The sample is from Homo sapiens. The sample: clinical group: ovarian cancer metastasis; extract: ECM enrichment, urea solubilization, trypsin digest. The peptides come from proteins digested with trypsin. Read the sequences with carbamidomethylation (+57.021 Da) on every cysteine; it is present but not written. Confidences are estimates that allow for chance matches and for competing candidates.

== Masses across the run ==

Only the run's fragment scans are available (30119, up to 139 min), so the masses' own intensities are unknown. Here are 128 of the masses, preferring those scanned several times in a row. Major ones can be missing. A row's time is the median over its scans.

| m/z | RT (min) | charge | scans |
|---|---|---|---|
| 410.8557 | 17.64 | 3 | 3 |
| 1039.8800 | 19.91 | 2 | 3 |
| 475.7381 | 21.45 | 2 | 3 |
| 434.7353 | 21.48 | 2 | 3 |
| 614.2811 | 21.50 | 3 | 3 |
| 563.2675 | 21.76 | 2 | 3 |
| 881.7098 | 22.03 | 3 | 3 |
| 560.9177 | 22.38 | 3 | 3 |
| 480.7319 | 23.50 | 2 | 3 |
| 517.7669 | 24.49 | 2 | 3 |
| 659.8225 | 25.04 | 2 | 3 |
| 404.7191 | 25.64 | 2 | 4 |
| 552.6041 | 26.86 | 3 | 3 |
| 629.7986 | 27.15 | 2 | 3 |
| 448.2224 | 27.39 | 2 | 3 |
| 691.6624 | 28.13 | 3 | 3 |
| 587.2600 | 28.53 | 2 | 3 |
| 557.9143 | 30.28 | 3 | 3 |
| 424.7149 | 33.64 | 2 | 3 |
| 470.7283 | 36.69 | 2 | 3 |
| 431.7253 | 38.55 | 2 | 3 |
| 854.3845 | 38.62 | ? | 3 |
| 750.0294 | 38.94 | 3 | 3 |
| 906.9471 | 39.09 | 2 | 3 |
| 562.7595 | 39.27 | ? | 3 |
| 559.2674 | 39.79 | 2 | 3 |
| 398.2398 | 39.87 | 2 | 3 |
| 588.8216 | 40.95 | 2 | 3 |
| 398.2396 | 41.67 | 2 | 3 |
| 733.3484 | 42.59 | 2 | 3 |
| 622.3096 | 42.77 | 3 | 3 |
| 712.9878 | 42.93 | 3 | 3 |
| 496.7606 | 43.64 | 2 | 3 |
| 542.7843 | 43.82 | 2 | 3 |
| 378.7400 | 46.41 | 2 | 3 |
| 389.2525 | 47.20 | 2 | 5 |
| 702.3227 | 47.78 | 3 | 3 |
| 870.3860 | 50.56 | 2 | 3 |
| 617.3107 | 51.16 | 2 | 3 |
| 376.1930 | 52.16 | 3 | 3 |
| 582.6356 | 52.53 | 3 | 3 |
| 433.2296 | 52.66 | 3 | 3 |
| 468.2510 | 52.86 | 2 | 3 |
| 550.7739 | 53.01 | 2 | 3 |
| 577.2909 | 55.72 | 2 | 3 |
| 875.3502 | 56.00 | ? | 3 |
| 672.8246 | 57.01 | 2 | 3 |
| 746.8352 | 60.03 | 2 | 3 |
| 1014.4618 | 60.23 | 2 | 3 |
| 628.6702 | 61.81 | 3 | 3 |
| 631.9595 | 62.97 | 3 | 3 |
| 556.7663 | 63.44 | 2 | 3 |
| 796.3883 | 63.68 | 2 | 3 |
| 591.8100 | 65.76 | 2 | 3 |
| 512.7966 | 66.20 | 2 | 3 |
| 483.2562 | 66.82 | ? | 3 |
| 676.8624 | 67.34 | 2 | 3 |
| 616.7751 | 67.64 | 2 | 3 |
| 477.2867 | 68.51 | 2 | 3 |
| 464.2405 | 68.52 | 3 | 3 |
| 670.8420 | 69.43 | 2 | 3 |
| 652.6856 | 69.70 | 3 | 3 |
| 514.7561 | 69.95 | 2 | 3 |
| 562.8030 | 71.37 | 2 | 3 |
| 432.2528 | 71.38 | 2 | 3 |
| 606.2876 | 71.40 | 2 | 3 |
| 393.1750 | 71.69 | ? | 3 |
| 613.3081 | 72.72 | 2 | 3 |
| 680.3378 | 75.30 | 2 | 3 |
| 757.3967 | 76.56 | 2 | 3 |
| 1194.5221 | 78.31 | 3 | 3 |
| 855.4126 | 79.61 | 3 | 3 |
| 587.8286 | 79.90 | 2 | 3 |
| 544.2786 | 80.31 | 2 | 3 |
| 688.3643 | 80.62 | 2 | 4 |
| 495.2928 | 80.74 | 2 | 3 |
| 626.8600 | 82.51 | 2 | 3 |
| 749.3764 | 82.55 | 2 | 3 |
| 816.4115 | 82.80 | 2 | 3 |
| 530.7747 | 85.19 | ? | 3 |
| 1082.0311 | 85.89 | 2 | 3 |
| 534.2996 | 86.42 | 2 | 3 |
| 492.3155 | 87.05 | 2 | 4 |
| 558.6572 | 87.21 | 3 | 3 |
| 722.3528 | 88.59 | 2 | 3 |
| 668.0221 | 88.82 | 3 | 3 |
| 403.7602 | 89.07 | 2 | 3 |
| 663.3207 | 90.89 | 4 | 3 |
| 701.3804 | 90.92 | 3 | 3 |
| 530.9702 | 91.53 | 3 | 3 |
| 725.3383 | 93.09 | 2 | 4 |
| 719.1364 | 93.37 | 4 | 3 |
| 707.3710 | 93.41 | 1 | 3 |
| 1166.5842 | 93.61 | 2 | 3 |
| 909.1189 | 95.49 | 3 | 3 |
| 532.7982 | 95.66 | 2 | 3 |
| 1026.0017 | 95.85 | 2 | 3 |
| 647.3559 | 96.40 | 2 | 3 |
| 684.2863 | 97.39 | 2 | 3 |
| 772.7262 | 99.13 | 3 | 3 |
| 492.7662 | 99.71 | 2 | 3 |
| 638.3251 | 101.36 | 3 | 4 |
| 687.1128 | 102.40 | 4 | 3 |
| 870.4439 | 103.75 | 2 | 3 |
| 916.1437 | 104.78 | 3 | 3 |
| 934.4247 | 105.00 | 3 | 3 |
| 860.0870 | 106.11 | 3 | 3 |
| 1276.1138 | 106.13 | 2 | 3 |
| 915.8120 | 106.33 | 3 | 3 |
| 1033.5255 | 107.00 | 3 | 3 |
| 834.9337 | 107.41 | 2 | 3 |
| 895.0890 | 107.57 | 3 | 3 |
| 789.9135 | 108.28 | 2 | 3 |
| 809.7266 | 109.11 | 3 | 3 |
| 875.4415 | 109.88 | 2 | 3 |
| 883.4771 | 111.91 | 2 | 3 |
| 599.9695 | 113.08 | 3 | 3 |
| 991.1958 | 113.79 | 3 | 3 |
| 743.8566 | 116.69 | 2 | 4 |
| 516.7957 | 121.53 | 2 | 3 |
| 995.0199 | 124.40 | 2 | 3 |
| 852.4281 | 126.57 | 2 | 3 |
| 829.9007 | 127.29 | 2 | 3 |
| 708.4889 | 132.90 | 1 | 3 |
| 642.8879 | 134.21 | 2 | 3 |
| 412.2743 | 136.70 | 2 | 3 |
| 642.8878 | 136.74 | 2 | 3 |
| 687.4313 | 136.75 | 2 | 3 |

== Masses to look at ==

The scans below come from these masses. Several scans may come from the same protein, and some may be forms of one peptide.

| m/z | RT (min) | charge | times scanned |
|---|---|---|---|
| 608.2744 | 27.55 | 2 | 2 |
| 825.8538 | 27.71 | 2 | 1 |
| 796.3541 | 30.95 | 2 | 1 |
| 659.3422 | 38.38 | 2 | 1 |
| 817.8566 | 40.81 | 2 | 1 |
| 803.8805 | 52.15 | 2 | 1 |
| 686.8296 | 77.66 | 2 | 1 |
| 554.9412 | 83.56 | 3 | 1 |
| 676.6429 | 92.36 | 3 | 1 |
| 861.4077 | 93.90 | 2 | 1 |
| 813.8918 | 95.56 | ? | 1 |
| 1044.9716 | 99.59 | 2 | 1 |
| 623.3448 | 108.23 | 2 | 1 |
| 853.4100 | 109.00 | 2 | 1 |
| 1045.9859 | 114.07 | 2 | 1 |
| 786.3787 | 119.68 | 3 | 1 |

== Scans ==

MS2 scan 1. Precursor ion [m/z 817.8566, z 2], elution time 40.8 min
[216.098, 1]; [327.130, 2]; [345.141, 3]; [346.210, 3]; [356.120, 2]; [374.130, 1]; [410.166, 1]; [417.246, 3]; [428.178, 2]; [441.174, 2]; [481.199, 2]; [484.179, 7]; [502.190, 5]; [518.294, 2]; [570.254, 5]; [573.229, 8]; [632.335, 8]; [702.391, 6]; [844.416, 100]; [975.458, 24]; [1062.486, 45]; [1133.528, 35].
ID: [Carbamyl]-NTDQASMPDNTAAQK
How sure: low
Peak labels:
* 216.10 = internal NT
* 327.13 = internal PDN
* 345.14 = internal TDQ
* 346.21 = y3
* 356.12 = b3-H2O
* 374.13 = b3
* 417.25 = y4
* 428.18 = internal PDNT
* 484.18 = b4-H2O
* 502.19 = b4
* 518.29 = y5
* 570.25 = internal PDNTAA
* 573.23 = b5
* 632.34 = y6
* 844.42 = y8
* 975.46 = y9
* 1062.49 = y10
* 1133.53 = y11

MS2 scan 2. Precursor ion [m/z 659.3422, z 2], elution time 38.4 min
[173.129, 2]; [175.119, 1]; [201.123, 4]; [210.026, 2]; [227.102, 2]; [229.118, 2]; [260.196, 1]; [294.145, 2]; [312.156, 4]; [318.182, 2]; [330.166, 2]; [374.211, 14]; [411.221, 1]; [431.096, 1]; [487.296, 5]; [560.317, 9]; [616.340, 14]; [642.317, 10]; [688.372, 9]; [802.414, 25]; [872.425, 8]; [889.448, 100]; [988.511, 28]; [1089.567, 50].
ID: EVTVSNQGQSLR
How sure: high
Peak labels:
* 175.12 = y1
* 201.12 = a2
* 229.12 = b2
* 312.16 = b3-H2O
* 330.17 = b3
* 411.22 = b4-H2O
* 560.32 = y5
* 688.37 = y6
* 802.41 = y7
* 872.43 = y8-NH3
* 889.45 = y8
* 988.51 = y9
* 1089.57 = y10

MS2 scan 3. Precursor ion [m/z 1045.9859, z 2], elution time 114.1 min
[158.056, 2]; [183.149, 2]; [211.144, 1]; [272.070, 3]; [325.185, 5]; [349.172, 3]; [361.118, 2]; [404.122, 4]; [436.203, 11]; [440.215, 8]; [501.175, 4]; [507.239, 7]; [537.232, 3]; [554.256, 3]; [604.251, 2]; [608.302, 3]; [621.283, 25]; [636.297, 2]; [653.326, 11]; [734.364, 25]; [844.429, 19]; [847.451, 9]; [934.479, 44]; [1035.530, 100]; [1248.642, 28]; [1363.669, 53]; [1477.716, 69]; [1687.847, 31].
ID: [Carbamyl]-NMDPLNDNVTSLLNASSDK
How sure: medium
Peak labels:
* 158.06 = b1
* 183.15 = internal PL-CO
* 211.14 = internal PL
* 272.07 = b2-NH3
* 325.19 = internal PLN
* 349.17 = y3
* 404.12 = b3
* 436.20 = y4
* 440.22 = internal DPLN
* 501.18 = b4
* 507.24 = y5
* 554.26 = internal PLNDN
* 604.25 = y6-NH3
* 621.28 = y6
* 653.33 = internal PLNDNV
* 734.36 = y7
* 844.43 = y16++
* 847.45 = y8
* 934.48 = y9
* 1035.53 = y10
* 1248.64 = y12
* 1363.67 = y13
* 1477.72 = y14
* 1687.85 = y16

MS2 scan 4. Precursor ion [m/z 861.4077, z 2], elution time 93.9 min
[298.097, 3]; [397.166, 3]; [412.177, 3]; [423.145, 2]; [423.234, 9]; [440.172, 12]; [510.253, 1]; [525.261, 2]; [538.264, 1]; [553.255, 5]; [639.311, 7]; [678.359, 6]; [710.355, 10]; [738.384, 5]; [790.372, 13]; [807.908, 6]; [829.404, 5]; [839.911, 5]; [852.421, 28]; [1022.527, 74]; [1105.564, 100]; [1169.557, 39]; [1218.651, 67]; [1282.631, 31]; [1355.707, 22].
ID: [Carbamyl]-VCHLM[Oxidation]GINVTDFTR
How sure: fairly high
Peak labels:
* 298.10 = internal CH
* 412.18 = a3
* 423.23 = y3
* 440.17 = b3
* 525.26 = a4
* 538.26 = y4
* 553.26 = b4
* 639.31 = y5
* 678.36 = y12-CH4SO++
* 710.36 = y12++
* 738.38 = y6
* 790.37 = y13++
* 829.40 = p-CH4SO++
* 852.42 = y7
* 1022.53 = y9
* 1105.56 = y10-CH4SO
* 1169.56 = y10
* 1218.65 = y11-CH4SO
* 1282.63 = y11
* 1355.71 = y12-CH4SO

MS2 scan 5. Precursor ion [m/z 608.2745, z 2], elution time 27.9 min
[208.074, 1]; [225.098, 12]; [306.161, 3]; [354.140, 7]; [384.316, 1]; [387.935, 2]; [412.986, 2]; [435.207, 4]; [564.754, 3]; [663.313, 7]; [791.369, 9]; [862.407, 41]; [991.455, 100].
ID: SHEAQVQ[Deamidated]EMR
How sure: fairly high
Peak labels:
* 225.10 = b2
* 306.16 = y2
* 354.14 = b3
* 435.21 = y3
* 564.75 = y9++
* 663.31 = y5
* 791.37 = y6
* 862.41 = y7
* 991.46 = y8

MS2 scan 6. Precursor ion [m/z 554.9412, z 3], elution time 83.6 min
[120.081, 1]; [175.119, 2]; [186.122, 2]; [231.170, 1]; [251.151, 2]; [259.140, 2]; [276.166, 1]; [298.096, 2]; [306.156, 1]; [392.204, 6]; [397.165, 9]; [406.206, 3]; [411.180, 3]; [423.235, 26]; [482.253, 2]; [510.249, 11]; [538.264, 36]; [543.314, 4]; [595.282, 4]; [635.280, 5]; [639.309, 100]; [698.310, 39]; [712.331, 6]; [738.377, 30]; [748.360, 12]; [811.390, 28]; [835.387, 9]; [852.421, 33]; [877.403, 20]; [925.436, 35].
Compared with scan 4, this peptide measures about 59.00 Da lighter. Shared peaks include scan 4's y3, y4, y5, y6 and y7.
ID: VCHLMGINVTDFTR
How sure: high
Peak labels:
* 120.08 = Imm-F
* 175.12 = y1
* 251.15 = internal HL
* 259.14 = y2-NH3
* 276.17 = y2
* 298.10 = internal CH
* 397.17 = b3
* 411.18 = internal CHL
* 423.24 = y3
* 482.25 = a4
* 510.25 = b4
* 538.26 = y4
* 639.31 = y5
* 698.31 = b6
* 738.38 = y6
* 811.39 = b7
* 835.39 = y7-NH3
* 852.42 = y7
* 925.44 = b8

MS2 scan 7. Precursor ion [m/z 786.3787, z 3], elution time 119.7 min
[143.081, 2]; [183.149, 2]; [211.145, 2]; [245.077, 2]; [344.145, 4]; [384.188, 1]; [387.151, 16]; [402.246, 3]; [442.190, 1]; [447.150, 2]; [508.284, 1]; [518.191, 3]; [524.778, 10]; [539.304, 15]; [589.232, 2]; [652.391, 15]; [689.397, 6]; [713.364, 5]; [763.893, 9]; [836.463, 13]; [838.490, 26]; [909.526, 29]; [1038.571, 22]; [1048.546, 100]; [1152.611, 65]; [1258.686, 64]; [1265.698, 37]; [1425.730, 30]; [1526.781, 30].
ID: [Carbamyl]-VEDMAELTCLNEASVLHNLR
How sure: fairly high
Peak labels:
* 143.08 = b1
* 245.08 = internal ED
* 387.15 = b3
* 402.25 = y3
* 518.19 = b4
* 539.30 = y4
* 589.23 = b5
* 652.39 = y5
* 713.36 = y12++
* 763.89 = y13++
* 838.49 = y7
* 909.53 = y8
* 1038.57 = y9
* 1152.61 = y10
* 1265.70 = y11
* 1425.73 = y12
* 1526.78 = y13

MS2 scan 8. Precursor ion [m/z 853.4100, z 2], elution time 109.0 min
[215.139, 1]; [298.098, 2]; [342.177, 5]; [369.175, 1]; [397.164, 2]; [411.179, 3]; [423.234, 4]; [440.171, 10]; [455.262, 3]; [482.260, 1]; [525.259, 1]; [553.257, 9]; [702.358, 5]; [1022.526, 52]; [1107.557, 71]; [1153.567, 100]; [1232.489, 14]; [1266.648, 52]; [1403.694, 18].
ID: [Carbamyl]-VCHLMGINVTDFTR
How sure: very low
Peak labels:
* 298.10 = internal CH
* 411.18 = internal CHL
* 423.23 = y3
* 440.17 = b3
* 525.26 = b9-H2O++
* 553.26 = b4
* 702.36 = y12++
* 1022.53 = y9
* 1153.57 = y10
* 1266.65 = y11

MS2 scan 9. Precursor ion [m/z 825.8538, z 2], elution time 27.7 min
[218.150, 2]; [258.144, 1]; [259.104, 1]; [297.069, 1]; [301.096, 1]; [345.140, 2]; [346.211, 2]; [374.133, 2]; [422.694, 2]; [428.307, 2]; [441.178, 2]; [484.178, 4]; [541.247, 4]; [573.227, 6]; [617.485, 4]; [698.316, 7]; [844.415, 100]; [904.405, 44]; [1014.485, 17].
ID: [Carbamyl]-NTDQASM[Oxidation]PDNTAAQK
How sure: low
Peak labels:
* 258.14 = y2-NH3
* 259.10 = b2
* 345.14 = internal TDQ
* 346.21 = y3
* 374.13 = b3
* 484.18 = b4-H2O
* 573.23 = b5
* 844.42 = y8
* 1014.49 = y10-CH4SO

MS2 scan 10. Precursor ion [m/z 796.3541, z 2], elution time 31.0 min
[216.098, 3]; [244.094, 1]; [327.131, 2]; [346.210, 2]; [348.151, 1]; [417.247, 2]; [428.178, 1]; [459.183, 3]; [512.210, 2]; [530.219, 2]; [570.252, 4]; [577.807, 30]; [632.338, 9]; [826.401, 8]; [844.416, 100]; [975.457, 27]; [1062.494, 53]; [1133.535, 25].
ID: NTDQASMPDNTAAQK
How sure: high
Peak labels:
* 216.10 = b2
* 244.09 = internal DQ
* 327.13 = internal PDN
* 346.21 = y3
* 417.25 = y4
* 428.18 = internal PDNT
* 459.18 = b4
* 512.21 = b5-H2O
* 530.22 = b5
* 570.25 = internal PDNTAA
* 632.34 = y6
* 826.40 = y8-H2O
* 844.42 = y8
* 975.46 = y9
* 1062.49 = y10
* 1133.54 = y11

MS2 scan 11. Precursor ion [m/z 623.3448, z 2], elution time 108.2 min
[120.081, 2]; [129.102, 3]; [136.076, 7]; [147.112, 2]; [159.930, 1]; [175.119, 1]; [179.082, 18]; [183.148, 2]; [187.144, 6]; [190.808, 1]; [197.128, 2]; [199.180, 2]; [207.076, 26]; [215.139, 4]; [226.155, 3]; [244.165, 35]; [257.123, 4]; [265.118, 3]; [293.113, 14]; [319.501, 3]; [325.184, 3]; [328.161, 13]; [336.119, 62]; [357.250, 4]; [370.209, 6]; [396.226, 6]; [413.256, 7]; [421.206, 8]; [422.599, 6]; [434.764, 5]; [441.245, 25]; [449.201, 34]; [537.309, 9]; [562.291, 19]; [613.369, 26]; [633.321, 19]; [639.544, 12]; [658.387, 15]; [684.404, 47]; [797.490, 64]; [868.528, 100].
ID: [Carbamyl]-YEILAANAIPK
How sure: fairly high
Peak labels:
* 129.10 = y1-H2O
* 136.08 = Imm-Y
* 147.11 = y1
* 179.08 = a1
* 207.08 = b1
* 226.16 = y2-H2O
* 244.17 = y2
* 257.12 = internal AAN
* 328.16 = internal AANA
* 336.12 = b2
* 357.25 = y3
* 370.21 = internal LAAN
* 396.23 = internal NAIP
* 421.21 = a3
* 449.20 = b3
* 562.29 = b4
* 613.37 = y6
* 633.32 = b5
* 684.40 = y7
* 797.49 = y8

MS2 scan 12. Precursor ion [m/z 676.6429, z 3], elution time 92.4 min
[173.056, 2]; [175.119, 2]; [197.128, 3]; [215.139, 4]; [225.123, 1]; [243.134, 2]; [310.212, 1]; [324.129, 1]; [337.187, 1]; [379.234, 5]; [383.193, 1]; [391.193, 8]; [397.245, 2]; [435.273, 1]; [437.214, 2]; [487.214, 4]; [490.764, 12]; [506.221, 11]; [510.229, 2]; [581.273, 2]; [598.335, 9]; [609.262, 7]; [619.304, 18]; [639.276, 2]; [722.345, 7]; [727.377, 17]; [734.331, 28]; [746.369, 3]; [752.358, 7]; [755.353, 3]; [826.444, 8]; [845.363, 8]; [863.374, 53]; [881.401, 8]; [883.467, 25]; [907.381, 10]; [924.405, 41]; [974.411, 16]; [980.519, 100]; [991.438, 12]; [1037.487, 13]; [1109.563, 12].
ID: [Carbamyl]-ELEGHISDLQEDLDSER
How sure: low
Peak labels:
* 173.06 = b1
* 175.12 = y1
* 215.14 = internal LE-CO
* 225.12 = internal LE-H2O
* 243.13 = internal LE
* 324.13 = internal EGH
* 391.19 = y3
* 437.21 = internal LEGH
* 487.21 = y8-H2O++
* 506.22 = y4
* 609.26 = b5
* 619.30 = y5
* 722.35 = b6
* 734.33 = y6
* 845.36 = y7-H2O
* 863.37 = y7
* 924.41 = b8
* 974.41 = y8-NH3
* 991.44 = y8
* 1037.49 = b9

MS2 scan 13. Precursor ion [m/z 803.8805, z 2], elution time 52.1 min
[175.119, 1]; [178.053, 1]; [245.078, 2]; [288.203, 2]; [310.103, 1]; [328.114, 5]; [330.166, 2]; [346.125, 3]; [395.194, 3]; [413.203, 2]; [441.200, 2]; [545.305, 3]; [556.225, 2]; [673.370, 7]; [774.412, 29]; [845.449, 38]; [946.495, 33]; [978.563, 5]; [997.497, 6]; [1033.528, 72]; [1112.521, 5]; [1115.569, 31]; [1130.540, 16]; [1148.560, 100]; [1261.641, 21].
ID: EDTLDSTATQQELR
How sure: high
Peak labels:
* 175.12 = y1
* 245.08 = b2
* 288.20 = y2
* 328.11 = b3-H2O
* 330.17 = internal DTL
* 346.13 = b3
* 441.20 = b4-H2O
* 545.31 = y4
* 556.23 = b5-H2O
* 673.37 = y5
* 774.41 = y6
* 845.45 = y7
* 946.50 = y8
* 1033.53 = y9
* 1130.54 = y10-H2O
* 1148.56 = y10
* 1261.64 = y11

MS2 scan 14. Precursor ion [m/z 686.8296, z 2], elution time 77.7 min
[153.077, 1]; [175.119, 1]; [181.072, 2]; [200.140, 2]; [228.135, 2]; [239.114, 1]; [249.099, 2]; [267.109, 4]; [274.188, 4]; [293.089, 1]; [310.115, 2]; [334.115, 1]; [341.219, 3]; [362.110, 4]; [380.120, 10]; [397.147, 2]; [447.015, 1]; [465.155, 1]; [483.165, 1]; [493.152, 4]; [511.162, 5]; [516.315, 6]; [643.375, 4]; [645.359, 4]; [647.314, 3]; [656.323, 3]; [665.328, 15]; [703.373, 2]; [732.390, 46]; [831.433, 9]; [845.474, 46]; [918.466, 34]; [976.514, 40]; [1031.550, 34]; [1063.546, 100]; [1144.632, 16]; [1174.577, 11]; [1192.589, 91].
ID: [Carbamyl]-HESMISELEVR
How sure: fairly high
Peak labels:
* 153.08 = a1
* 175.12 = y1
* 181.07 = b1
* 274.19 = y2
* 310.12 = b2
* 397.15 = b3
* 516.32 = y4
* 645.36 = y5
* 732.39 = y6
* 845.47 = y7
* 976.51 = y8
* 1063.55 = y9
* 1174.58 = y10-H2O
* 1192.59 = y10

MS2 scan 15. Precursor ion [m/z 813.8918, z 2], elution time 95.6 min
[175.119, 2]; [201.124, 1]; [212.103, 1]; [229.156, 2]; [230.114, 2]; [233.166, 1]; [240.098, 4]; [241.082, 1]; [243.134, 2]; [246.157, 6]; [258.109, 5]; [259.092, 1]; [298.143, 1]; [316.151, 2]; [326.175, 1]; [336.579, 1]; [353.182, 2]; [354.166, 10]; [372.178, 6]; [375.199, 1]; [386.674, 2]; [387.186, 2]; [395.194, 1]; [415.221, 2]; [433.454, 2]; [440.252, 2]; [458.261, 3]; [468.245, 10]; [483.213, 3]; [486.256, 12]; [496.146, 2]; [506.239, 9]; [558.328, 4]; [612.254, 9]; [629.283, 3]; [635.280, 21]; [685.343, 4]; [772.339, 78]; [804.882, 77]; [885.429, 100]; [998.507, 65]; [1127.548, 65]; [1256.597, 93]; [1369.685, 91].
ID: QELEEILHEMEAR
How sure: high
Peak labels:
* 175.12 = y1
* 230.11 = a2
* 240.10 = b2-H2O
* 241.08 = b2-NH3
* 243.13 = internal EL
* 246.16 = y2
* 258.11 = b2
* 259.09 = internal EE
* 353.18 = b3-H2O
* 354.17 = b3-NH3
* 372.18 = internal ELE
* 375.20 = y3
* 386.67 = y6++
* 483.21 = b4-NH3
* 506.24 = y4
* 612.25 = b5-NH3
* 629.28 = b5
* 635.28 = y5
* 685.34 = y11++
* 772.34 = y6
* 804.88 = p-H2O++
* 885.43 = y7
* 998.51 = y8
* 1127.55 = y9
* 1256.60 = y10
* 1369.69 = y11

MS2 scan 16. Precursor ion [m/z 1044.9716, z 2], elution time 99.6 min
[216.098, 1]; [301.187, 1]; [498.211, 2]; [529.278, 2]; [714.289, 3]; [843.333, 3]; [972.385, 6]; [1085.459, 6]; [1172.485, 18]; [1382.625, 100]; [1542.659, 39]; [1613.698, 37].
ID: TGGLFACPLSLEETDCYR
How sure: high
Peak labels:
* 216.10 = b3
* 498.21 = y3
* 529.28 = b6-H2O
* 714.29 = y5
* 843.33 = y6
* 972.39 = y7
* 1085.46 = y8
* 1172.49 = y9
* 1382.63 = y11
* 1542.66 = y12
* 1613.70 = y13

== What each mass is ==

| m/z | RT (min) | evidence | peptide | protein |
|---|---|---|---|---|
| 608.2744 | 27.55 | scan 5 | SHEAQVQ[Deamidated]EMR | MYH11 |
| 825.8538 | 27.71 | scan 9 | [Carbamyl]-NTDQASM[Oxidation]PDNTAAQK (only a guess) | MYH11 (or a close relative), if the peptide is right |
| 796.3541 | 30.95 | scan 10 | NTDQASMPDNTAAQK | MYH11 (or a close relative) |
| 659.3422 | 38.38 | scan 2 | EVTVSNQGQSLR | ITGA7 |
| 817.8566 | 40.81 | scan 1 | [Carbamyl]-NTDQASMPDNTAAQK (uncertain) | MYH11 (or a close relative), if the peptide is right |
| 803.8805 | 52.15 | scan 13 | EDTLDSTATQQELR | MYH11 |
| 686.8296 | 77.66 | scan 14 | [Carbamyl]-HESMISELEVR | MYH11 |
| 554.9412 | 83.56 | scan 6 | VCHLMGINVTDFTR | MYH11 |
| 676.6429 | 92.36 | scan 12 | [Carbamyl]-ELEGHISDLQEDLDSER (only a guess) | MYH11, if the peptide is right |
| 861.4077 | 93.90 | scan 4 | [Carbamyl]-VCHLM[Oxidation]GINVTDFTR | MYH11 |
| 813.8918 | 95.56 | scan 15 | QELEEILHEMEAR | MYH11 |
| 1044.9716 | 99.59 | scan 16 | TGGLFACPLSLEETDCYR | ITGA7 |
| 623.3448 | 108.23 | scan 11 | [Carbamyl]-YEILAANAIPK | MYH11 |
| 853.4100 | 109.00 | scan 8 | [Carbamyl]-VCHLMGINVTDFTR (only a guess) | MYH11, if the peptide is right |
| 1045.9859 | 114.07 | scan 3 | [Carbamyl]-NMDPLNDNVTSLLNASSDK (uncertain) | MYH11, if the peptide is right |
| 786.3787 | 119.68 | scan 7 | [Carbamyl]-VEDMAELTCLNEASVLHNLR | MYH11 |

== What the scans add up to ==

- Scans 2 and 16: 2 peptides of Integrin alpha-7 (ITGA7, Q13683). These scans cover residues 88-105 and 887-898 of its 1181 residues.
- Scans 4, 5, 6, 7, 10, 11, 13, 14 and 15: 8 peptides of Myosin-11 (MYH11, P35749). These scans cover residues 87-106, 366-394, 728-738, 918-930, 1032-1042, 1156-1169 and 1189-1198 of its 1972 residues. 1 of the peptides could also come from a close relative. Scans 1, 3, 8, 9 and 12 may belong here too.